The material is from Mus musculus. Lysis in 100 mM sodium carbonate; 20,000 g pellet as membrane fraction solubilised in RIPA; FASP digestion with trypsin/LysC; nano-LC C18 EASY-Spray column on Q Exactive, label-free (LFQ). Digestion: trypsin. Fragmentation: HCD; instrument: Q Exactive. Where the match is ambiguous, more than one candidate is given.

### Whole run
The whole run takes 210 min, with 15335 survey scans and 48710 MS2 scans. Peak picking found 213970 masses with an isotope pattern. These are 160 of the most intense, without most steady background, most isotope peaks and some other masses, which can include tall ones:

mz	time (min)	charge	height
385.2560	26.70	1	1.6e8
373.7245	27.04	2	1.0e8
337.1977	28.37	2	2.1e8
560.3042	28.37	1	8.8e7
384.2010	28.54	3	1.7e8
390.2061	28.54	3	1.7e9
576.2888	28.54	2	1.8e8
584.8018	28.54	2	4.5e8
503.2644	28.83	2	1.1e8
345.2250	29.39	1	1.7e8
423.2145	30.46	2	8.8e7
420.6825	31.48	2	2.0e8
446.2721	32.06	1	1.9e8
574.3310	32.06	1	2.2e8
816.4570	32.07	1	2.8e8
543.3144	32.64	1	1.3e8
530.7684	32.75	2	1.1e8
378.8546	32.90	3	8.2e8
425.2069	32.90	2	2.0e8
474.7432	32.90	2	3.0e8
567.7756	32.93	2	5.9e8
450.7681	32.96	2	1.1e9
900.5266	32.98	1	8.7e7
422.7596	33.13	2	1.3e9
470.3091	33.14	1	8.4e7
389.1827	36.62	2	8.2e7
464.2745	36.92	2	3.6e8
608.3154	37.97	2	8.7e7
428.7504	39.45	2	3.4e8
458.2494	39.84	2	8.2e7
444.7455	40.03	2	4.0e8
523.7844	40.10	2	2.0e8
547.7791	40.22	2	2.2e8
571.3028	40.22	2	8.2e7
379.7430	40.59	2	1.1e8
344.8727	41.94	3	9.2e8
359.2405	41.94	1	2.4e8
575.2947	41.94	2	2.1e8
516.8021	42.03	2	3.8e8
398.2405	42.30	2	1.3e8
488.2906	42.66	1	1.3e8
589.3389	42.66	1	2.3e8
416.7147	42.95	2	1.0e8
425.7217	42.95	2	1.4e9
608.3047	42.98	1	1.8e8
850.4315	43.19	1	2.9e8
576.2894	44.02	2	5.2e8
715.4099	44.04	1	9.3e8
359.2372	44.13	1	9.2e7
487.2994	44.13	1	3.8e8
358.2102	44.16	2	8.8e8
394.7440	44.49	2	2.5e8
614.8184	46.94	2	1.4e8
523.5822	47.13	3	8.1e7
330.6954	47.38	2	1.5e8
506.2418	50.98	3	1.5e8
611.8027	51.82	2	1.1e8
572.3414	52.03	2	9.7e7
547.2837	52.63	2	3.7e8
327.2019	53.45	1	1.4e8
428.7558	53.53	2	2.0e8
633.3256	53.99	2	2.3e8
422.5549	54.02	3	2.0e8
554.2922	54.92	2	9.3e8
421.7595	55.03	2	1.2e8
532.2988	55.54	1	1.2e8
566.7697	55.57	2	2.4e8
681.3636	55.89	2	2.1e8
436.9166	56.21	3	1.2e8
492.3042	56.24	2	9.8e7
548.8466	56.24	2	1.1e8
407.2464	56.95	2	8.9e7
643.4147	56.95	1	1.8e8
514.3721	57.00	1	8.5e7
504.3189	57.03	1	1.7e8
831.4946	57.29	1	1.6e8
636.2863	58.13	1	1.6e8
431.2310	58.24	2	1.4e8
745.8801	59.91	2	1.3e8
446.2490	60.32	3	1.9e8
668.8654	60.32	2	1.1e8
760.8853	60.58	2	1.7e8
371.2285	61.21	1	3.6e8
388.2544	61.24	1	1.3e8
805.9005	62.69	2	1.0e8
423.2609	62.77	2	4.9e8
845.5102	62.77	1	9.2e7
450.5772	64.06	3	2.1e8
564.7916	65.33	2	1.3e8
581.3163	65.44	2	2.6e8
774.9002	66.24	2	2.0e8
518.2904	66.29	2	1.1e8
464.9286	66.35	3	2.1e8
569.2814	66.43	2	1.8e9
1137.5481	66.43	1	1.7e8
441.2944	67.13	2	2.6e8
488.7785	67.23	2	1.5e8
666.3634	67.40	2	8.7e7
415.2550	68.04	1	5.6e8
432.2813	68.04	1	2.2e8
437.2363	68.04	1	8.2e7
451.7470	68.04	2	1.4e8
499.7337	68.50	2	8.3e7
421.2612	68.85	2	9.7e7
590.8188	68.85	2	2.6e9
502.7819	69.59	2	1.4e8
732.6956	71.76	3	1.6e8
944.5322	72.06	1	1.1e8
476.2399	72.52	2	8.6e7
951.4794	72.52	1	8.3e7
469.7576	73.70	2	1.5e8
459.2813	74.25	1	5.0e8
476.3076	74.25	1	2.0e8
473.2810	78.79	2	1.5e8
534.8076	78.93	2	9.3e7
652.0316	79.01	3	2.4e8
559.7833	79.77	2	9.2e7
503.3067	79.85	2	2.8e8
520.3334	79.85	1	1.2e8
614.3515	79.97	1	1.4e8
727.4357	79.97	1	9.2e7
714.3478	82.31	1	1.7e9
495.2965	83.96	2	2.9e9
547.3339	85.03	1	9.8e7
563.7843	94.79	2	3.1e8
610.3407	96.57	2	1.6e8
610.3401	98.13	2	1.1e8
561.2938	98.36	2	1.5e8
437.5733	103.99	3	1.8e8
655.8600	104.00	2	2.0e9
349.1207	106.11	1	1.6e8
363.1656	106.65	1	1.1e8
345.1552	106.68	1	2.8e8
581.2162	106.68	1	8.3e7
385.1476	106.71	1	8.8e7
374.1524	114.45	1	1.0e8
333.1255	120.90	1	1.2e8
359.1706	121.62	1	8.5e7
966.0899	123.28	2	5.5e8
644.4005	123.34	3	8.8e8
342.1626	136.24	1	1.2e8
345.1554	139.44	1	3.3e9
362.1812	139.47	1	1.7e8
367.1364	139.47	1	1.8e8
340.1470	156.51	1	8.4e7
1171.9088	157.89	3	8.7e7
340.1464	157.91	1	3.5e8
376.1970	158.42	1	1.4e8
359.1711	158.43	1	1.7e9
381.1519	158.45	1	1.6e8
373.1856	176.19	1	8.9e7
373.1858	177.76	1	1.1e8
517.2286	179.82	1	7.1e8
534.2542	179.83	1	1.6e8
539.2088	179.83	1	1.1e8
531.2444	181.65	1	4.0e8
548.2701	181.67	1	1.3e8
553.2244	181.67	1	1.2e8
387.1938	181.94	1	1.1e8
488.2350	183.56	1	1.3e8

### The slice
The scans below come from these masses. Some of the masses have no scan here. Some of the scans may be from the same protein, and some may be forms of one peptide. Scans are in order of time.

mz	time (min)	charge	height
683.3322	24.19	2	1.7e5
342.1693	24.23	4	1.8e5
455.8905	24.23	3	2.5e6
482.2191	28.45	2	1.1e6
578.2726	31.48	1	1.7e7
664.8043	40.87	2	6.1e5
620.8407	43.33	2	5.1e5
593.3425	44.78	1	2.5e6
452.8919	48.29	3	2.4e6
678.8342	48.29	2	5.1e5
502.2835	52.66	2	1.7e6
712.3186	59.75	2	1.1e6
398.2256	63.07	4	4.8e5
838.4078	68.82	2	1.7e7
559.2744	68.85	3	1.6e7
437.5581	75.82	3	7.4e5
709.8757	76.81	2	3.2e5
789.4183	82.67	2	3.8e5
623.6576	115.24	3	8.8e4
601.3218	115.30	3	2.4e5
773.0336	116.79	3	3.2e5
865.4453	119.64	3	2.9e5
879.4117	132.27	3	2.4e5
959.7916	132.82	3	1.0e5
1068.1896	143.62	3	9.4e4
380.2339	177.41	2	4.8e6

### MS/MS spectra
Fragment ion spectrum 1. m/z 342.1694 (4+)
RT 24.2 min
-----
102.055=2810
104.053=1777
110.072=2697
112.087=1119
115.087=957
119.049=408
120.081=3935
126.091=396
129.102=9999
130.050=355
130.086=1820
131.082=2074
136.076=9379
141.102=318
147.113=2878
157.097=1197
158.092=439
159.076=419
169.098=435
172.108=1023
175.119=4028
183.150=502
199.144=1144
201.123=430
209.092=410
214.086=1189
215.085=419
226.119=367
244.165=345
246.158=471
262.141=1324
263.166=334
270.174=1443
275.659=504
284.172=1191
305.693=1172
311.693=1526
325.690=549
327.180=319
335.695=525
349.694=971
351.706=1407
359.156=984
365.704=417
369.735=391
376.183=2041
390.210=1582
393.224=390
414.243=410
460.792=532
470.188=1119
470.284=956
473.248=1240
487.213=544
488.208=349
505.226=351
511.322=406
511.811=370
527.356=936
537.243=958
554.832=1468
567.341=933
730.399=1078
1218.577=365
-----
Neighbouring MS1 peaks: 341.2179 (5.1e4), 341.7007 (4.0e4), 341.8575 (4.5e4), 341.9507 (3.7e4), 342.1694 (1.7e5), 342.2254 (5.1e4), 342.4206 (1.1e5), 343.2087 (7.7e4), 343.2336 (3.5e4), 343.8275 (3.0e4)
Candidates:
1. RKNPAMYENDK | 0.99
Source protein: Cytochrome b-c1 complex subunit 8 (Uqcrq, Q9CQ69)
Fragment ions:
-----
102.055=2810 [imm(E)]
104.053=1777 [imm(M)]
110.072=2697 [unassigned]
112.087=1119 [imm(R-NH3)]
115.087=957 [unassigned]
119.049=408 [unassigned]
120.081=3935 [unassigned]
126.091=396 [unassigned]
129.102=9999 [y1-H2O]
130.050=355 [unassigned]
130.086=1820 [y1-NH3]
131.082=2074 [unassigned]
136.076=9379 [imm(Y)]
141.102=318 [unassigned]
147.113=2878 [y1]
157.097=1197 [unassigned]
158.092=439 [unassigned]
159.076=419 [unassigned]
169.098=435 [unassigned]
172.108=1023 [unassigned]
175.119=4028 [unassigned]
183.150=502 [unassigned]
199.144=1144 [unassigned]
201.123=430 [unassigned]
209.092=410 [unassigned]
214.086=1189 [unassigned]
215.085=419 [unassigned]
226.119=367 [unassigned]
244.165=345 [unassigned]
246.158=471 [unassigned]
262.141=1324 [y2]
263.166=334 [unassigned]
270.174=1443 [unassigned]
275.659=504 [b5-NH3++]
284.172=1191 [b5++]
305.693=1172 [unassigned]
311.693=1526 [unassigned]
325.690=549 [unassigned]
327.180=319 [unassigned]
335.695=525 [unassigned]
349.694=971 [b6++]
351.706=1407 [unassigned]
359.156=984 [y3-NH3]
365.704=417 [unassigned]
369.735=391 [unassigned]
376.183=2041 [y3]
390.210=1582 [unassigned]
393.224=390 [unassigned]
414.243=410 [unassigned]
460.792=532 [unassigned]
470.188=1119 [unassigned]
470.284=956 [unassigned]
473.248=1240 [unassigned]
487.213=544 [y4-H2O]
488.208=349 [unassigned]
505.226=351 [y4]
511.322=406 [unassigned]
511.811=370 [unassigned]
527.356=936 [unassigned]
537.243=958 [unassigned]
554.832=1468 [unassigned]
567.341=933 [b5]
730.399=1078 [unassigned]
1218.577=365 [unassigned]
-----

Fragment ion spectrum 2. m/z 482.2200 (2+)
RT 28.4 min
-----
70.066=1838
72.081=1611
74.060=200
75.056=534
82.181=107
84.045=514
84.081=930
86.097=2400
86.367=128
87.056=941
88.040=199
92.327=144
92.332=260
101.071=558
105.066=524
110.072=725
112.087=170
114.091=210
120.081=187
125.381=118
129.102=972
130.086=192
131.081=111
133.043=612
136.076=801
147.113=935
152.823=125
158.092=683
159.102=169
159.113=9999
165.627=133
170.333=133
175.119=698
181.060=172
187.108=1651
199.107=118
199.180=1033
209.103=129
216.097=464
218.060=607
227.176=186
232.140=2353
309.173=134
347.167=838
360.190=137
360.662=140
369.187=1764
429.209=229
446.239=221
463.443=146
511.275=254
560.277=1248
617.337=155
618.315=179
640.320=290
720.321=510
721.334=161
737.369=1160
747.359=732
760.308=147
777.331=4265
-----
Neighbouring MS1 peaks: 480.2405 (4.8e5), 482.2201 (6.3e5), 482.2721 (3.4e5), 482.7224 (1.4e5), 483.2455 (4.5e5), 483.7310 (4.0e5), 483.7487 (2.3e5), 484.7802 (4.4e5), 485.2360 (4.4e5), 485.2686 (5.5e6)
Candidates:
1. SVGC[+57.0215]NVDGR | 0.99
Source protein: Large ribosomal subunit protein uL11 (Rpl12, P35979)
Fragment ions:
-----
70.066=1838 [unassigned]
72.081=1611 [imm(V)]
74.060=200 [unassigned]
75.056=534 [unassigned]
82.181=107 [unassigned]
84.045=514 [unassigned]
84.081=930 [unassigned]
86.097=2400 [unassigned]
86.367=128 [unassigned]
87.056=941 [imm(N)]
88.040=199 [imm(D)]
92.327=144 [unassigned]
92.332=260 [unassigned]
101.071=558 [unassigned]
105.066=524 [unassigned]
110.072=725 [unassigned]
112.087=170 [imm(R-NH3)]
114.091=210 [unassigned]
120.081=187 [unassigned]
125.381=118 [unassigned]
129.102=972 [unassigned]
130.086=192 [unassigned]
131.081=111 [unassigned]
133.043=612 [imm(C(cam))]
136.076=801 [unassigned]
147.113=935 [unassigned]
152.823=125 [unassigned]
158.092=683 [y1-NH3]
159.102=169 [unassigned]
159.113=9999 [a2]
165.627=133 [unassigned]
170.333=133 [unassigned]
175.119=698 [y1]
181.060=172 [unassigned]
187.108=1651 [b2]
199.107=118 [unassigned]
199.180=1033 [unassigned]
209.103=129 [unassigned]
216.097=464 [unassigned]
218.060=607 [internal GC[+57.0215]]
227.176=186 [unassigned]
232.140=2353 [y2]
309.173=134 [unassigned]
347.167=838 [y3]
360.190=137 [unassigned]
360.662=140 [y6++]
369.187=1764 [unassigned]
429.209=229 [y4-NH3]
446.239=221 [y4]
463.443=146 [unassigned]
511.275=254 [unassigned]
560.277=1248 [y5]
617.337=155 [unassigned]
618.315=179 [unassigned]
640.320=290 [unassigned]
720.321=510 [unassigned]
721.334=161 [unassigned]
737.369=1160 [unassigned]
747.359=732 [unassigned]
760.308=147 [y7-NH3]
777.331=4265 [y7]
-----

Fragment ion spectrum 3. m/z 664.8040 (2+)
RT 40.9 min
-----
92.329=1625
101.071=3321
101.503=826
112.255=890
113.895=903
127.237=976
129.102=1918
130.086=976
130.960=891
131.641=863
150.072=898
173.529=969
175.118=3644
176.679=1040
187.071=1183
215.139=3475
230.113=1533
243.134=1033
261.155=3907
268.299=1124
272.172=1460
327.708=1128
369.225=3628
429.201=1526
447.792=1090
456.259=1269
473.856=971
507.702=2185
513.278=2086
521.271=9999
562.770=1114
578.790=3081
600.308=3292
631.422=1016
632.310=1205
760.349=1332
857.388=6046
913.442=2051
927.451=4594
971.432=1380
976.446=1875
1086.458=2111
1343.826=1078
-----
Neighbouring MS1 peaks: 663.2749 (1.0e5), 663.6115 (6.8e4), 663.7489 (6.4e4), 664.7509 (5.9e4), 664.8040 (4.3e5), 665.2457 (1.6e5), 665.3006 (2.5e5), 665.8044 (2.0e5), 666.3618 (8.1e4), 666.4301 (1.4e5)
Candidates:
1. LEDNPC[+57.0215]SGSPPR | 0.90
Source protein: CTD small phosphatase-like protein 2 (Ctdspl2, Q8BG15)
Fragment ions:
-----
92.329=1625 [unassigned]
101.071=3321 [unassigned]
101.503=826 [unassigned]
112.255=890 [unassigned]
113.895=903 [unassigned]
127.237=976 [unassigned]
129.102=1918 [unassigned]
130.086=976 [unassigned]
130.960=891 [unassigned]
131.641=863 [unassigned]
150.072=898 [unassigned]
173.529=969 [unassigned]
175.118=3644 [y1]
176.679=1040 [unassigned]
187.071=1183 [unassigned]
215.139=3475 [a2]
230.113=1533 [unassigned]
243.134=1033 [b2]
261.155=3907 [unassigned]
268.299=1124 [unassigned]
272.172=1460 [y2]
327.708=1128 [unassigned]
369.225=3628 [y3]
429.201=1526 [y8++]
447.792=1090 [unassigned]
456.259=1269 [y4]
473.856=971 [unassigned]
507.702=2185 [unassigned]
513.278=2086 [y5]
521.271=9999 [unassigned]
562.770=1114 [unassigned]
578.790=3081 [unassigned]
600.308=3292 [y6]
631.422=1016 [unassigned]
632.310=1205 [unassigned]
760.349=1332 [y7]
857.388=6046 [y8]
913.442=2051 [unassigned]
927.451=4594 [unassigned]
971.432=1380 [y9]
976.446=1875 [unassigned]
1086.458=2111 [y10]
1343.826=1078 [unassigned]
-----

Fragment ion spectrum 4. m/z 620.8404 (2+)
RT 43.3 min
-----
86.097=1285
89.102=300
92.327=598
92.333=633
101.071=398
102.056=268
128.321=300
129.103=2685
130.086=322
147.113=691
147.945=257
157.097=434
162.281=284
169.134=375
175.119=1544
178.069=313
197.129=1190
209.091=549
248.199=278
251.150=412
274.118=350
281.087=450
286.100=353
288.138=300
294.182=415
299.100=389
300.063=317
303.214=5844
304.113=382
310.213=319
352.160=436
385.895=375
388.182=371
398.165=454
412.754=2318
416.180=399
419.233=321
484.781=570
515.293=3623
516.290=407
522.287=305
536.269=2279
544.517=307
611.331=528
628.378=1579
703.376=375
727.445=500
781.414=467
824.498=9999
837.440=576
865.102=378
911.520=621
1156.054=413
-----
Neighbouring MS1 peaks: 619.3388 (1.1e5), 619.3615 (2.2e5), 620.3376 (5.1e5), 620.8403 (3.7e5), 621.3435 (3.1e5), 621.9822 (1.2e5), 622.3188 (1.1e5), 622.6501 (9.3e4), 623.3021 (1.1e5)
Candidates:
1. VGDGSPVLPDKR isolated at M+1 | 0.99
Source protein: ADP-ribosylation factor-like protein 6-interacting protein 6 (Arl6ip6, Q8BH07)
Fragment ions:
-----
86.097=1285 [imm(L/I)]
89.102=300 [unassigned]
92.327=598 [unassigned]
92.333=633 [unassigned]
101.071=398 [unassigned]
102.056=268 [unassigned]
128.321=300 [unassigned]
129.103=2685 [a2]
130.086=322 [unassigned]
147.113=691 [unassigned]
147.945=257 [unassigned]
157.097=434 [b2]
162.281=284 [unassigned]
169.134=375 [internal PV-CO]
175.119=1544 [y1]
178.069=313 [unassigned]
197.129=1190 [internal PV]
209.091=549 [unassigned]
248.199=278 [unassigned]
251.150=412 [unassigned]
274.118=350 [unassigned]
281.087=450 [unassigned]
286.100=353 [unassigned]
288.138=300 [unassigned]
294.182=415 [unassigned]
299.100=389 [unassigned]
300.063=317 [unassigned]
303.214=5844 [y2]
304.113=382 [unassigned]
310.213=319 [internal PVL]
352.160=436 [unassigned]
385.895=375 [unassigned]
388.182=371 [a5]
398.165=454 [b5-H2O]
412.754=2318 [y7++]
416.180=399 [b5]
419.233=321 [unassigned]
484.781=570 [y9++]
515.293=3623 [y4]
516.290=407 [unassigned]
522.287=305 [unassigned]
536.269=2279 [unassigned]
544.517=307 [unassigned]
611.331=528 [precursor-H2O++]
628.378=1579 [y5]
703.376=375 [unassigned]
727.445=500 [y6]
781.414=467 [unassigned]
824.498=9999 [y7]
837.440=576 [unassigned]
865.102=378 [unassigned]
911.520=621 [unassigned]
1156.054=413 [unassigned]
-----

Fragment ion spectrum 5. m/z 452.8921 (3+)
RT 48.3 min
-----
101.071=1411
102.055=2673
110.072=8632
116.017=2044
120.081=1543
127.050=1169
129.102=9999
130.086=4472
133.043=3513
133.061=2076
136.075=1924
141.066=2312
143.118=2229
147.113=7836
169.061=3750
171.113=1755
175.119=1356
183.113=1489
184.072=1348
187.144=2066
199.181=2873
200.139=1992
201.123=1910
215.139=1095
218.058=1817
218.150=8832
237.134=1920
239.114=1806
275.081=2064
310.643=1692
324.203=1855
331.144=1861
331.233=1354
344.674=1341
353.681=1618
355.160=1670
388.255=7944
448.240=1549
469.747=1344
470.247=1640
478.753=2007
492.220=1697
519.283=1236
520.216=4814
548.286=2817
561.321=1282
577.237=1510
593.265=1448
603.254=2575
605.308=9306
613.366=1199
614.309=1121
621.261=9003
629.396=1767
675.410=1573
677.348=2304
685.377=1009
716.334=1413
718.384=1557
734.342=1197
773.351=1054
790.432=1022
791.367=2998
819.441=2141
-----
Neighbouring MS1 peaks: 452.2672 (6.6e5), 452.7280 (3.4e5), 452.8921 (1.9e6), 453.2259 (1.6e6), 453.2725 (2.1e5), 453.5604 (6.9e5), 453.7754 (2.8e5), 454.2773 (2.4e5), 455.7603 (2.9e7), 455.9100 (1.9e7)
Candidates:
1. EGDVHTLGC[+57.0215]GIAK | 0.99
Source protein: Integrin alpha-V (Itgav, P43406)
Fragment ions:
-----
101.071=1411 [unassigned]
102.055=2673 [a1]
110.072=8632 [imm(H)]
116.017=2044 [unassigned]
120.081=1543 [unassigned]
127.050=1169 [unassigned]
129.102=9999 [y1-H2O]
130.086=4472 [y1-NH3]
133.043=3513 [imm(C(cam))]
133.061=2076 [unassigned]
136.075=1924 [unassigned]
141.066=2312 [unassigned]
143.118=2229 [internal LG-CO]
147.113=7836 [y1]
169.061=3750 [b2-H2O]
171.113=1755 [internal LG]
175.119=1356 [unassigned]
183.113=1489 [unassigned]
184.072=1348 [unassigned]
187.144=2066 [internal TL-CO]
199.181=2873 [unassigned]
200.139=1992 [y2-H2O]
201.123=1910 [y2-NH3]
215.139=1095 [internal TL]
218.058=1817 [internal GC[+57.0215]]
218.150=8832 [y2]
237.134=1920 [internal VH]
239.114=1806 [internal HT]
275.081=2064 [internal GC[+57.0215]G]
310.643=1692 [unassigned]
324.203=1855 [unassigned]
331.144=1861 [internal LGC[+57.0215]]
331.233=1354 [y3]
344.674=1341 [unassigned]
353.681=1618 [unassigned]
355.160=1670 [unassigned]
388.255=7944 [y4]
448.240=1549 [unassigned]
469.747=1344 [y9-H2O++]
470.247=1640 [unassigned]
478.753=2007 [y9++]
492.220=1697 [unassigned]
519.283=1236 [y10-H2O++]
520.216=4814 [b5-H2O]
548.286=2817 [y5]
561.321=1282 [unassigned]
577.237=1510 [unassigned]
593.265=1448 [unassigned]
603.254=2575 [unassigned]
605.308=9306 [y6]
613.366=1199 [unassigned]
614.309=1121 [y12++]
621.261=9003 [b6-H2O]
629.396=1767 [unassigned]
675.410=1573 [unassigned]
677.348=2304 [unassigned]
685.377=1009 [unassigned]
716.334=1413 [unassigned]
718.384=1557 [y7]
734.342=1197 [b7-H2O]
773.351=1054 [unassigned]
790.432=1022 [unassigned]
791.367=2998 [b8-H2O]
819.441=2141 [y8]
-----

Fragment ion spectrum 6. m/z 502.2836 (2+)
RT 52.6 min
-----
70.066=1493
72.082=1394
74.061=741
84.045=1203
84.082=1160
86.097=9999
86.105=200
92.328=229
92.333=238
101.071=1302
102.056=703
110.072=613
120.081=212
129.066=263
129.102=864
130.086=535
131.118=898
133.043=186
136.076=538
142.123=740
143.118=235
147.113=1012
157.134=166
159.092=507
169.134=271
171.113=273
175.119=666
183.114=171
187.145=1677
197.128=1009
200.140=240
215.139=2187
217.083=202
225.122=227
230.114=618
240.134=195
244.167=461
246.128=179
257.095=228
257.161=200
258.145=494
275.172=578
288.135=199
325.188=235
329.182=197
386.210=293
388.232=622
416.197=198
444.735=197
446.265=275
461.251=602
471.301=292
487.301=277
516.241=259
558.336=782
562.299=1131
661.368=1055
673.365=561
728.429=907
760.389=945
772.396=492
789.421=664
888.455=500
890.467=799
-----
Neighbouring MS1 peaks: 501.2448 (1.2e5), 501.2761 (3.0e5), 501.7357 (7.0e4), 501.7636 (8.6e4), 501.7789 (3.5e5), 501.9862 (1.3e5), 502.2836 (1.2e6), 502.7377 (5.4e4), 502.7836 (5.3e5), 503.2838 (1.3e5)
Candidates:
1. ITQVTWQK | 0.99
Source protein: Nectin-1 (Nectin1, Q9JKF6)
Fragment ions:
-----
70.066=1493 [unassigned]
72.082=1394 [imm(V)]
74.061=741 [imm(T)]
84.045=1203 [imm(Q-NH3)]
84.082=1160 [imm(K-NH3)]
86.097=9999 [imm(L/I)]
86.105=200 [unassigned]
92.328=229 [unassigned]
92.333=238 [unassigned]
101.071=1302 [imm(Q)]
102.056=703 [unassigned]
110.072=613 [unassigned]
120.081=212 [unassigned]
129.066=263 [unassigned]
129.102=864 [y1-H2O]
130.086=535 [y1-NH3]
131.118=898 [unassigned]
133.043=186 [unassigned]
136.076=538 [unassigned]
142.123=740 [unassigned]
143.118=235 [unassigned]
147.113=1012 [y1]
157.134=166 [unassigned]
159.092=507 [imm(W)]
169.134=271 [unassigned]
171.113=273 [unassigned]
175.119=666 [unassigned]
183.114=171 [unassigned]
187.145=1677 [a2]
197.128=1009 [b2-H2O]
200.140=240 [unassigned]
215.139=2187 [b2]
217.083=202 [unassigned]
225.122=227 [unassigned]
230.114=618 [internal TQ]
240.134=195 [unassigned]
244.167=461 [unassigned]
246.128=179 [unassigned]
257.095=228 [unassigned]
257.161=200 [y2-H2O]
258.145=494 [y2-NH3]
275.172=578 [y2]
288.135=199 [internal TW]
325.188=235 [b3-H2O]
329.182=197 [internal TQV]
386.210=293 [y6-H2O++]
388.232=622 [unassigned]
416.197=198 [unassigned]
444.735=197 [unassigned]
446.265=275 [unassigned]
461.251=602 [y3]
471.301=292 [unassigned]
487.301=277 [unassigned]
516.241=259 [unassigned]
558.336=782 [unassigned]
562.299=1131 [y4]
661.368=1055 [y5]
673.365=561 [unassigned]
728.429=907 [unassigned]
760.389=945 [unassigned]
772.396=492 [y6-NH3]
789.421=664 [y6]
888.455=500 [unassigned]
890.467=799 [y7]
-----

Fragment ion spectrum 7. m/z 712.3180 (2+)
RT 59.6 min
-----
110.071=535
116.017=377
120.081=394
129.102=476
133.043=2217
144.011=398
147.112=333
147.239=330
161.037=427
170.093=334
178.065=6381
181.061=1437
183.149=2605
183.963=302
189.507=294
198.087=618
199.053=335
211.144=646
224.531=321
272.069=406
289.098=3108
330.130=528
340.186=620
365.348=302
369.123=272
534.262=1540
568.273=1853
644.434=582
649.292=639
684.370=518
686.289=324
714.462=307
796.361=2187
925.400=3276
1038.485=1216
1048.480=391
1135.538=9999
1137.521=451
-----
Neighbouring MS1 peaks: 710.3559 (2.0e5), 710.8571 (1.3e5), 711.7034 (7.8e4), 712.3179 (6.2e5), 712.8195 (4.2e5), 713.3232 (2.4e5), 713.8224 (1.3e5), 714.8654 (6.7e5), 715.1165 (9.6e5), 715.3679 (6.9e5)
Candidates:
1. C[+57.0215]QPIEFDSTGNR | 0.99
Source protein: Integrin alpha-V (Itgav, P43406)
Fragment ions:
-----
110.071=535 [unassigned]
116.017=377 [unassigned]
120.081=394 [imm(F)]
129.102=476 [unassigned]
133.043=2217 [a1]
144.011=398 [unassigned]
147.112=333 [unassigned]
147.239=330 [unassigned]
161.037=427 [unassigned]
170.093=334 [unassigned]
178.065=6381 [unassigned]
181.061=1437 [unassigned]
183.149=2605 [internal PI-CO]
183.963=302 [unassigned]
189.507=294 [unassigned]
198.087=618 [unassigned]
199.053=335 [unassigned]
211.144=646 [internal PI]
224.531=321 [unassigned]
272.069=406 [b2-NH3]
289.098=3108 [b2]
330.130=528 [unassigned]
340.186=620 [internal PIE]
365.348=302 [unassigned]
369.123=272 [b3-NH3]
534.262=1540 [y5]
568.273=1853 [y10++]
644.434=582 [unassigned]
649.292=639 [y6]
684.370=518 [unassigned]
686.289=324 [unassigned]
714.462=307 [unassigned]
796.361=2187 [y7]
925.400=3276 [y8]
1038.485=1216 [y9]
1048.480=391 [unassigned]
1135.538=9999 [y10]
1137.521=451 [unassigned]
-----

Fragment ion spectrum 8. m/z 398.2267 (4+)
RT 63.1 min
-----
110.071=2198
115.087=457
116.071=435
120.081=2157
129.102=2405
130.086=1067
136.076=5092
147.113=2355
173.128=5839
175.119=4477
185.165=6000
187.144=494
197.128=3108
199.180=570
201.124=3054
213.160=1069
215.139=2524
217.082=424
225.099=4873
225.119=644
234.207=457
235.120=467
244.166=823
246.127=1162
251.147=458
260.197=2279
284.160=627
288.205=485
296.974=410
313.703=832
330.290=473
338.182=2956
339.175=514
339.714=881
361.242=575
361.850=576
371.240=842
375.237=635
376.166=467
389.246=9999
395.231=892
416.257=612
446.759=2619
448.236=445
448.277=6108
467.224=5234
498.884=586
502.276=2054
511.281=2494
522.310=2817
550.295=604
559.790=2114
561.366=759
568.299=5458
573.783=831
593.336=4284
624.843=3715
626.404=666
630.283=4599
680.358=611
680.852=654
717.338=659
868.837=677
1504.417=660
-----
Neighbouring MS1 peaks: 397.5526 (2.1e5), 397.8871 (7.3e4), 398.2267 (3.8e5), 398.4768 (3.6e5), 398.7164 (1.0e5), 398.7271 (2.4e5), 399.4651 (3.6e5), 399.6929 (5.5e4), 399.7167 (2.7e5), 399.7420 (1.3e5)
Candidates:
1. LVELNEDVRPHIR | 0.99
Source protein: CTD small phosphatase-like protein 2 (Ctdspl2, Q8BG15)
Fragment ions:
-----
110.071=2198 [imm(H)]
115.087=457 [unassigned]
116.071=435 [unassigned]
120.081=2157 [unassigned]
129.102=2405 [unassigned]
130.086=1067 [unassigned]
136.076=5092 [unassigned]
147.113=2355 [unassigned]
173.128=5839 [unassigned]
175.119=4477 [y1]
185.165=6000 [a2]
187.144=494 [unassigned]
197.128=3108 [unassigned]
199.180=570 [unassigned]
201.124=3054 [unassigned]
213.160=1069 [b2]
215.139=2524 [unassigned]
217.082=424 [unassigned]
225.099=4873 [unassigned]
225.119=644 [unassigned]
234.207=457 [unassigned]
235.120=467 [unassigned]
244.166=823 [unassigned]
246.127=1162 [unassigned]
251.147=458 [unassigned]
260.197=2279 [unassigned]
284.160=627 [unassigned]
288.205=485 [y2]
296.974=410 [unassigned]
313.703=832 [unassigned]
330.290=473 [unassigned]
338.182=2956 [unassigned]
339.175=514 [unassigned]
339.714=881 [y5++]
361.242=575 [unassigned]
361.850=576 [unassigned]
371.240=842 [unassigned]
375.237=635 [unassigned]
376.166=467 [unassigned]
389.246=9999 [y6++]
395.231=892 [unassigned]
416.257=612 [unassigned]
446.759=2619 [y7++]
448.236=445 [unassigned]
448.277=6108 [unassigned]
467.224=5234 [unassigned]
498.884=586 [unassigned]
502.276=2054 [y8-H2O++]
511.281=2494 [y8++]
522.310=2817 [y4]
550.295=604 [unassigned]
559.790=2114 [y9-NH3++]
561.366=759 [unassigned]
568.299=5458 [y9++]
573.783=831 [unassigned]
593.336=4284 [unassigned]
624.843=3715 [y10++]
626.404=666 [unassigned]
630.283=4599 [unassigned]
680.358=611 [b6-H2O]
680.852=654 [y11-NH3++]
717.338=659 [unassigned]
868.837=677 [unassigned]
1504.417=660 [unassigned]
-----
Likely interfering peptide: SHLEYLSTLK, 3+, precursor 397.55. Ions: y1 147.113, b2 225.099, y2 260.197, b3 338.182, y3 361.242, y4 448.277, b4 467.224

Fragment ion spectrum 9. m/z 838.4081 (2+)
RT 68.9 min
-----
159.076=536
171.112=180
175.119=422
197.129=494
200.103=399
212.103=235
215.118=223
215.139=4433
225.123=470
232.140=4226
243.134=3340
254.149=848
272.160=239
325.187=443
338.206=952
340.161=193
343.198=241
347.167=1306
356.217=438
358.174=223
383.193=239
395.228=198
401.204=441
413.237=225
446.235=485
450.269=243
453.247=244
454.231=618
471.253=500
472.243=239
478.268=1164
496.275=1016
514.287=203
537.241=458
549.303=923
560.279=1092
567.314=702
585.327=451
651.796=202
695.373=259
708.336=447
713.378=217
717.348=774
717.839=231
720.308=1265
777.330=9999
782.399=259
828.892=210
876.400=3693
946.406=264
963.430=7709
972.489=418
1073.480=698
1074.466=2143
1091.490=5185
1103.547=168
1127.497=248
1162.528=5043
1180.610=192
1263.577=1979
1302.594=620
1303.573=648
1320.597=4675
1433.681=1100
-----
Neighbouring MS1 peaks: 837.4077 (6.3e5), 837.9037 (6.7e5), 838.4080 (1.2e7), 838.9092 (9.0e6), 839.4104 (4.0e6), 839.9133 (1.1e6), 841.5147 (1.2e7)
Against scan 2, the neutral mass is about 712.38 Da heavier. Recurring here: that scan's y1, y2, y3, y4, y5 and y7.
Candidates:
1. EILGTAQSVGC[+57.0215]NVDGR | 0.99
Source protein: Large ribosomal subunit protein uL11 (Rpl12, P35979)
Fragment ions:
-----
159.076=536 [internal GT]
171.112=180 [internal LG]
175.119=422 [y1]
197.129=494 [unassigned]
200.103=399 [internal AQ]
212.103=235 [unassigned]
215.118=223 [unassigned]
215.139=4433 [a2]
225.123=470 [b2-H2O]
232.140=4226 [y2]
243.134=3340 [b2]
254.149=848 [internal LGT-H2O]
272.160=239 [internal LGT]
325.187=443 [unassigned]
338.206=952 [b3-H2O]
340.161=193 [unassigned]
343.198=241 [internal LGTA]
347.167=1306 [y3]
356.217=438 [b3]
358.174=223 [internal GTAQ]
383.193=239 [unassigned]
395.228=198 [b4-H2O]
401.204=441 [unassigned]
413.237=225 [b4]
446.235=485 [y4]
450.269=243 [unassigned]
453.247=244 [unassigned]
454.231=618 [unassigned]
471.253=500 [unassigned]
472.243=239 [unassigned]
478.268=1164 [unassigned]
496.275=1016 [b5-H2O]
514.287=203 [b5]
537.241=458 [y10-H2O++]
549.303=923 [unassigned]
560.279=1092 [y5]
567.314=702 [b6-H2O]
585.327=451 [b6]
651.796=202 [y13-H2O++]
695.373=259 [b7-H2O]
708.336=447 [y14-H2O++]
713.378=217 [b7]
717.348=774 [y14++]
717.839=231 [unassigned]
720.308=1265 [y6]
777.330=9999 [y7]
782.399=259 [b8-H2O]
828.892=210 [unassigned]
876.400=3693 [y8]
946.406=264 [y9-NH3]
963.430=7709 [y9]
972.489=418 [unassigned]
1073.480=698 [y10-H2O]
1074.466=2143 [y10-NH3]
1091.490=5185 [y10]
1103.547=168 [unassigned]
1127.497=248 [unassigned]
1162.528=5043 [y11]
1180.610=192 [unassigned]
1263.577=1979 [y12]
1302.594=620 [y13-H2O]
1303.573=648 [y13-NH3]
1320.597=4675 [y13]
1433.681=1100 [y14]
-----

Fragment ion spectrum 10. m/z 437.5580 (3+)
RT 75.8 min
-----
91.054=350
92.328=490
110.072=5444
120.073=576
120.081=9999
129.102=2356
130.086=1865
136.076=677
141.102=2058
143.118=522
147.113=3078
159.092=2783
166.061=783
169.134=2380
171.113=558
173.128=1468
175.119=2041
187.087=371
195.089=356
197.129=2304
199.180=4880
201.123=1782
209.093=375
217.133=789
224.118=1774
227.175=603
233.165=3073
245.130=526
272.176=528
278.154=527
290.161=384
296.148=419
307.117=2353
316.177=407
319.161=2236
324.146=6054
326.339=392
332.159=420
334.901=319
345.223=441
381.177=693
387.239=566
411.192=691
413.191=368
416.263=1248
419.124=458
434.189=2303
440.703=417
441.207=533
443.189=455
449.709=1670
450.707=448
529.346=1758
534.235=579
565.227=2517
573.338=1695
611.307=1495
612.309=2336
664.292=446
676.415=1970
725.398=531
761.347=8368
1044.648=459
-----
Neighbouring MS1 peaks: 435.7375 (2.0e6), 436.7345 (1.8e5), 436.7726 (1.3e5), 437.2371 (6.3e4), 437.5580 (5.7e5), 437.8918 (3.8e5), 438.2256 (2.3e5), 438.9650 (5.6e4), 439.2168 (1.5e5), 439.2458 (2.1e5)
Candidates: unassigned

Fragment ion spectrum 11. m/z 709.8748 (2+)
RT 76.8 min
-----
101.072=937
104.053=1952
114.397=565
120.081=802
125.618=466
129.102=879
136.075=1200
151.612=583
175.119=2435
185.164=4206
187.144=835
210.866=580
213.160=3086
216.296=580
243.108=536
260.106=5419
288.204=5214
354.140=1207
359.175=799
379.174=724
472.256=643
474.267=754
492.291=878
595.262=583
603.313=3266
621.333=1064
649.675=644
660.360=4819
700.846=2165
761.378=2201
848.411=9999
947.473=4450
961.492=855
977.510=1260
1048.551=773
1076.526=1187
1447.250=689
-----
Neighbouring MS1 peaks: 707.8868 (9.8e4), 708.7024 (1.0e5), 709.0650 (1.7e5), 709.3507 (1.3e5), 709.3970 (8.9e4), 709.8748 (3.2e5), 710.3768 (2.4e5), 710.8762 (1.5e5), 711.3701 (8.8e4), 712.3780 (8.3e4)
Candidates:
1. LVMQVSATDADIR | 0.90
Source protein: FAT atypical cadherin 1 (Fat1, A0A1L1SQU7)
Fragment ions:
-----
101.072=937 [imm(Q)]
104.053=1952 [imm(M)]
114.397=565 [unassigned]
120.081=802 [unassigned]
125.618=466 [unassigned]
129.102=879 [unassigned]
136.075=1200 [unassigned]
151.612=583 [unassigned]
175.119=2435 [y1]
185.164=4206 [a2]
187.144=835 [unassigned]
210.866=580 [unassigned]
213.160=3086 [b2]
216.296=580 [unassigned]
243.108=536 [unassigned]
260.106=5419 [internal MQ]
288.204=5214 [y2]
354.140=1207 [unassigned]
359.175=799 [internal VMQ]
379.174=724 [unassigned]
472.256=643 [b4]
474.267=754 [y4]
492.291=878 [unassigned]
595.262=583 [unassigned]
603.313=3266 [unassigned]
621.333=1064 [unassigned]
649.675=644 [unassigned]
660.360=4819 [unassigned]
700.846=2165 [unassigned]
761.378=2201 [y7]
848.411=9999 [y8]
947.473=4450 [y9]
961.492=855 [unassigned]
977.510=1260 [unassigned]
1048.551=773 [unassigned]
1076.526=1187 [unassigned]
1447.250=689 [unassigned]
-----

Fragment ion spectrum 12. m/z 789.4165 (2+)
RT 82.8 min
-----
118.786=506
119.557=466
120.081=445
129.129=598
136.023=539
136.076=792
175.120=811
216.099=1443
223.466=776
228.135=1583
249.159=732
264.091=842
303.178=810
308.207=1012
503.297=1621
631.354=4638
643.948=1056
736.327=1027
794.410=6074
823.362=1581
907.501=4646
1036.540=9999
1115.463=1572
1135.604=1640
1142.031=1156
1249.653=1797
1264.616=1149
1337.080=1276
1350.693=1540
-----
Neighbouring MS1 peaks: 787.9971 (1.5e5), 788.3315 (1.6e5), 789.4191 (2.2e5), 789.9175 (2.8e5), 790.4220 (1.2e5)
Candidates:
1. LNTNVELYQSLQR | 0.99
Source protein: Mitochondrial intermediate peptidase (Mipep, A6H611)
Fragment ions:
-----
118.786=506 [unassigned]
119.557=466 [unassigned]
120.081=445 [unassigned]
129.129=598 [unassigned]
136.023=539 [unassigned]
136.076=792 [imm(Y)]
175.120=811 [y1]
216.099=1443 [internal NT]
223.466=776 [unassigned]
228.135=1583 [b2]
249.159=732 [unassigned]
264.091=842 [unassigned]
303.178=810 [y2]
308.207=1012 [unassigned]
503.297=1621 [y4]
631.354=4638 [y5]
643.948=1056 [unassigned]
736.327=1027 [unassigned]
794.410=6074 [y6]
823.362=1581 [unassigned]
907.501=4646 [y7]
1036.540=9999 [y8]
1115.463=1572 [unassigned]
1135.604=1640 [y9]
1142.031=1156 [unassigned]
1249.653=1797 [y10]
1264.616=1149 [unassigned]
1337.080=1276 [unassigned]
1350.693=1540 [y11]
-----

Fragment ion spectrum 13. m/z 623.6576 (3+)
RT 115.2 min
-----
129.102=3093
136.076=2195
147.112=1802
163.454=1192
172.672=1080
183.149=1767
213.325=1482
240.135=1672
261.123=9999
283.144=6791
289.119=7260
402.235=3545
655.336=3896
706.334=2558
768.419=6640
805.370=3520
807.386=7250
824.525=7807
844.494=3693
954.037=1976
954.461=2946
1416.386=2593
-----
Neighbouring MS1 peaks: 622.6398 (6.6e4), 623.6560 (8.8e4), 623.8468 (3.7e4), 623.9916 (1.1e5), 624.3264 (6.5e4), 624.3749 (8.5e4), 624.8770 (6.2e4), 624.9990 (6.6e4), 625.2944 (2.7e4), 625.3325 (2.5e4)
Candidates:
1. DLKPSNIFFTMDDVVK | 0.90
Source protein: Eukaryotic translation initiation factor 2-alpha kinase 3 (Eif2ak3, Q9Z2B5)
Fragment ions:
-----
129.102=3093 [y1-H2O]
136.076=2195 [unassigned]
147.112=1802 [y1]
163.454=1192 [unassigned]
172.672=1080 [unassigned]
183.149=1767 [unassigned]
213.325=1482 [unassigned]
240.135=1672 [unassigned]
261.123=9999 [unassigned]
283.144=6791 [unassigned]
289.119=7260 [unassigned]
402.235=3545 [unassigned]
655.336=3896 [b6]
706.334=2558 [y6]
768.419=6640 [b7]
805.370=3520 [unassigned]
807.386=7250 [y7]
824.525=7807 [unassigned]
844.494=3693 [unassigned]
954.037=1976 [unassigned]
954.461=2946 [y8]
1416.386=2593 [unassigned]
-----

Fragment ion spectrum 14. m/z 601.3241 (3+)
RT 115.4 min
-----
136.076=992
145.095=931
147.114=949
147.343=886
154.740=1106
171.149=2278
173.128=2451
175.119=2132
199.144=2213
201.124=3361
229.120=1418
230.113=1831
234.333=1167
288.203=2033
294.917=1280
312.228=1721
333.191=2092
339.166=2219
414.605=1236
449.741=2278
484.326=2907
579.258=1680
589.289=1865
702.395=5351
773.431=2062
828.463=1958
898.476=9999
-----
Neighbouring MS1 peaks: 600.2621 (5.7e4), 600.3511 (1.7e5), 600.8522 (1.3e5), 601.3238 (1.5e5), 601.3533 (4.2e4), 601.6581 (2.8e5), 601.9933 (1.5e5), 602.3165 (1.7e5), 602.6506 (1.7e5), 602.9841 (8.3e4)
Candidates:
1. VVLLTQEMDAGIQAWK | 0.90
Source protein: Large ribosomal subunit protein mL52 (Mrpl52, Q9D0Y8)
Fragment ions:
-----
136.076=992 [unassigned]
145.095=931 [unassigned]
147.114=949 [y1]
147.343=886 [unassigned]
154.740=1106 [unassigned]
171.149=2278 [a2]
173.128=2451 [unassigned]
175.119=2132 [unassigned]
199.144=2213 [b2]
201.124=3361 [unassigned]
229.120=1418 [unassigned]
230.113=1831 [unassigned]
234.333=1167 [unassigned]
288.203=2033 [unassigned]
294.917=1280 [unassigned]
312.228=1721 [b3]
333.191=2092 [y2]
339.166=2219 [unassigned]
414.605=1236 [unassigned]
449.741=2278 [unassigned]
484.326=2907 [unassigned]
579.258=1680 [unassigned]
589.289=1865 [unassigned]
702.395=5351 [y6]
773.431=2062 [y7]
828.463=1958 [unassigned]
898.476=9999 [unassigned]
-----

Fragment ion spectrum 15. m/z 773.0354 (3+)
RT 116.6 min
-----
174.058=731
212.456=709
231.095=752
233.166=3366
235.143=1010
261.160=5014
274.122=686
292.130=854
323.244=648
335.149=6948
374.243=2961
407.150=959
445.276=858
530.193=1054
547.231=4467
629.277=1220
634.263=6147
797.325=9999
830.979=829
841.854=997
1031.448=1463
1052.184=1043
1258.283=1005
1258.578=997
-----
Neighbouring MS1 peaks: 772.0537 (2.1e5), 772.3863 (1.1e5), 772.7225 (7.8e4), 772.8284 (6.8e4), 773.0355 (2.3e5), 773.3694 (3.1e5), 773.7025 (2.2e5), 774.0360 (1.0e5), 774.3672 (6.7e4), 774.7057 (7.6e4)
Candidates:
1. LFLLADEVYQDNVYSPDC[+57.0215]R | 0.90
Source protein: Alanine aminotransferase 2 (Gpt2, Q8BGT5)
Fragment ions:
-----
174.058=731 [unassigned]
212.456=709 [unassigned]
231.095=752 [unassigned]
233.166=3366 [a2]
235.143=1010 [unassigned]
261.160=5014 [b2]
274.122=686 [y4++]
292.130=854 [internal YQ]
323.244=648 [unassigned]
335.149=6948 [y2]
374.243=2961 [b3]
407.150=959 [unassigned]
445.276=858 [unassigned]
530.193=1054 [unassigned]
547.231=4467 [y4]
629.277=1220 [unassigned]
634.263=6147 [y5]
797.325=9999 [y6]
830.979=829 [unassigned]
841.854=997 [unassigned]
1031.448=1463 [unassigned]
1052.184=1043 [unassigned]
1258.283=1005 [unassigned]
1258.578=997 [unassigned]
-----

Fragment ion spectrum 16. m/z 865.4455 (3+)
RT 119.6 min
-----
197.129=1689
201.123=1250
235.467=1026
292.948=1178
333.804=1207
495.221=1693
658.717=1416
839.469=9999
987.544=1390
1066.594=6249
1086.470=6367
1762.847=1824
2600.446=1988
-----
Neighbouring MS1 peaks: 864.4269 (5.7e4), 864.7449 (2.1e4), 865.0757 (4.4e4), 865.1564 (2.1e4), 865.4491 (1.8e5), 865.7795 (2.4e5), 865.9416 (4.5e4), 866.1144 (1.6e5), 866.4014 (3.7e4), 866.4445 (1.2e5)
Candidates:
1. VTVEDQNDNAPVFVNLPYYAVVK | 0.60
2. another sequence or form | 0.40
Source protein: FAT atypical cadherin 1 (Fat1, A0A1L1SQU7), if the peptide is right
Fragment ions:
-----
197.129=1689 [internal PV]
201.123=1250 [b2]
235.467=1026 [unassigned]
292.948=1178 [unassigned]
333.804=1207 [unassigned]
495.221=1693 [internal PYYA]
658.717=1416 [unassigned]
839.469=9999 [y7]
987.544=1390 [unassigned]
1066.594=6249 [y9]
1086.470=6367 [b10]
1762.847=1824 [unassigned]
2600.446=1988 [unassigned]
-----

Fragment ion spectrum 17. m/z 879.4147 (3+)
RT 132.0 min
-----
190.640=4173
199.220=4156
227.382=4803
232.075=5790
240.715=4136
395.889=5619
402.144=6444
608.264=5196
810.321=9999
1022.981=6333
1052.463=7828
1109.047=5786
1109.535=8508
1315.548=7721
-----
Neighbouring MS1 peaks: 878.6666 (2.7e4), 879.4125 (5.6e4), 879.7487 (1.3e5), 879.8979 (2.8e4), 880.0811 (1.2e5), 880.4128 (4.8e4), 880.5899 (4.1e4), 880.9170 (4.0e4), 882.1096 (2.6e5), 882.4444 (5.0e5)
Candidates:
1. AC[+57.0215]STPPGPQTVLIFDELSDC[+57.0215]LC[+57.0215]R | 0.60
2. another sequence or form | 0.40
Source protein: Mitochondrial intermediate peptidase (Mipep, A6H611), if the peptide is right
Fragment ions:
-----
190.640=4173 [unassigned]
199.220=4156 [unassigned]
227.382=4803 [unassigned]
232.075=5790 [b2]
240.715=4136 [unassigned]
395.889=5619 [unassigned]
402.144=6444 [b4-H2O]
608.264=5196 [y4]
810.321=9999 [y6]
1022.981=6333 [unassigned]
1052.463=7828 [y8]
1109.047=5786 [y19++]
1109.535=8508 [unassigned]
1315.548=7721 [unassigned]
-----

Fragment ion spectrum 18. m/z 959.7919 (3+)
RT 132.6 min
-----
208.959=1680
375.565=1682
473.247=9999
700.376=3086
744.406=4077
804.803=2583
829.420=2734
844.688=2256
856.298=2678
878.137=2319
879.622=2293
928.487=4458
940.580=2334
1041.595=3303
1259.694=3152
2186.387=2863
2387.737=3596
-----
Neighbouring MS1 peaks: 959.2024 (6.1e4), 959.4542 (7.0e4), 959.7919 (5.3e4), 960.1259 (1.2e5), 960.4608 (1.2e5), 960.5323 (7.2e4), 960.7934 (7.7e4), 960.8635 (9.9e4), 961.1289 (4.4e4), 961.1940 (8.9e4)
Candidates:
1. DANDNSPVLESSPYEAFIVENLPGGSR | 0.60
2. another sequence or form | 0.40
Source protein: FAT atypical cadherin 1 (Fat1, A0A1L1SQU7), if the peptide is right
Fragment ions:
-----
208.959=1680 [unassigned]
375.565=1682 [unassigned]
473.247=9999 [y5]
700.376=3086 [y7]
744.406=4077 [unassigned]
804.803=2583 [unassigned]
829.420=2734 [y8]
844.688=2256 [unassigned]
856.298=2678 [unassigned]
878.137=2319 [unassigned]
879.622=2293 [unassigned]
928.487=4458 [y9]
940.580=2334 [unassigned]
1041.595=3303 [unassigned]
1259.694=3152 [y12]
2186.387=2863 [unassigned]
2387.737=3596 [unassigned]
-----

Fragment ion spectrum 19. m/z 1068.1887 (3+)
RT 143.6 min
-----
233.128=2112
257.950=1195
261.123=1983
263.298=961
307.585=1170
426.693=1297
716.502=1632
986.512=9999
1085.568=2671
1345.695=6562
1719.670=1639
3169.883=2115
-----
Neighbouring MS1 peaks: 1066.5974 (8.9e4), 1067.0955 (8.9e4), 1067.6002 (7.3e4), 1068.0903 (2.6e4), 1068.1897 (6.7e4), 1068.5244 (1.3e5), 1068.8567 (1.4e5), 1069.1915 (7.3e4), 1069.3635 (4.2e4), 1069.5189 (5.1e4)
Candidates:
1. STTDILMETQEQFYGLPYVPDTAWQLR | 0.60
2. another sequence or form | 0.40
Source protein: Mitochondrial intermediate peptidase (Mipep, A6H611), if the peptide is right
Fragment ions:
-----
233.128=2112 [internal PY-CO]
257.950=1195 [unassigned]
261.123=1983 [internal PY]
263.298=961 [unassigned]
307.585=1170 [unassigned]
426.693=1297 [unassigned]
716.502=1632 [unassigned]
986.512=9999 [y8]
1085.568=2671 [y9]
1345.695=6562 [y11]
1719.670=1639 [unassigned]
3169.883=2115 [unassigned]
-----

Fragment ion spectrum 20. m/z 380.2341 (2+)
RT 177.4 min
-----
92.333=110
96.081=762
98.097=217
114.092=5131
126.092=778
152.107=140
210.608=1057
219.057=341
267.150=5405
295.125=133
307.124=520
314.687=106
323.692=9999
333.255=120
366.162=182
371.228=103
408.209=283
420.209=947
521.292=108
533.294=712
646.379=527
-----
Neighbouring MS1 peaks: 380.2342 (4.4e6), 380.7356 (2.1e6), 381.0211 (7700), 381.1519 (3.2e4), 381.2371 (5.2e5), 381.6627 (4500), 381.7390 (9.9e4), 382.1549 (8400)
Candidates: no reliable match

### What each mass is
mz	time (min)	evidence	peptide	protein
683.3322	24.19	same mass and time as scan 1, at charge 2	RKNPAMYENDK	Uqcrq
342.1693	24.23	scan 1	RKNPAMYENDK	Uqcrq
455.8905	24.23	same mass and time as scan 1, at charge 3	RKNPAMYENDK	Uqcrq
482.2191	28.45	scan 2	SVGC[+57.0215]NVDGR	Rpl12
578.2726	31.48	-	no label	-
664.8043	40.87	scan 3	LEDNPC[+57.0215]SGSPPR	Ctdspl2
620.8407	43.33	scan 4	VGDGSPVLPDKR isolated at M+1	Arl6ip6
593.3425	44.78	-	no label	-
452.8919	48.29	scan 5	EGDVHTLGC[+57.0215]GIAK	Itgav
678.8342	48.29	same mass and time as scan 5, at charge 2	EGDVHTLGC[+57.0215]GIAK	Itgav
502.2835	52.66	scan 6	ITQVTWQK	Nectin1
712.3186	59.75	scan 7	C[+57.0215]QPIEFDSTGNR	Itgav
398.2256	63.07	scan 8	LVELNEDVRPHIR	Ctdspl2
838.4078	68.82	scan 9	EILGTAQSVGC[+57.0215]NVDGR	Rpl12
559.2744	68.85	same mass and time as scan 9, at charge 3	EILGTAQSVGC[+57.0215]NVDGR	Rpl12
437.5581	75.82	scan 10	no label	-
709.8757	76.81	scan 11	LVMQVSATDADIR	Fat1
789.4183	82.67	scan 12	LNTNVELYQSLQR	Mipep
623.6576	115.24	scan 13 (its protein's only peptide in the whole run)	DLKPSNIFFTMDDVVK	Eif2ak3 (rests on one peptide)
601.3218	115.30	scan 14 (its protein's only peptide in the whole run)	VVLLTQEMDAGIQAWK	Mrpl52 (rests on one peptide)
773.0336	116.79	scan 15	LFLLADEVYQDNVYSPDC[+57.0215]R	Gpt2
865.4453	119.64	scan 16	VTVEDQNDNAPVFVNLPYYAVVK (uncertain)	Fat1, if the peptide is right
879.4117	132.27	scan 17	AC[+57.0215]STPPGPQTVLIFDELSDC[+57.0215]LC[+57.0215]R (uncertain)	Mipep, if the peptide is right
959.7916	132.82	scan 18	DANDNSPVLESSPYEAFIVENLPGGSR (uncertain)	Fat1, if the peptide is right
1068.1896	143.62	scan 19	STTDILMETQEQFYGLPYVPDTAWQLR (uncertain)	Mipep, if the peptide is right
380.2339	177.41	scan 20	no label	-

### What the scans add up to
- Scans 2 and 9: 2 peptides of Large ribosomal subunit protein uL11 (Rpl12, P35979). These scans cover residues 131-146 of its 165 residues.
- Scans 3 and 8: 2 peptides of CTD small phosphatase-like protein 2 (Ctdspl2, Q8BG15). These scans cover residues 126-137 and 441-453 of its 465 residues.
- Scans 5 and 7: 2 peptides of Integrin alpha-V (Itgav, P43406). These scans cover residues 97-108 and 892-904 of its 1044 residues.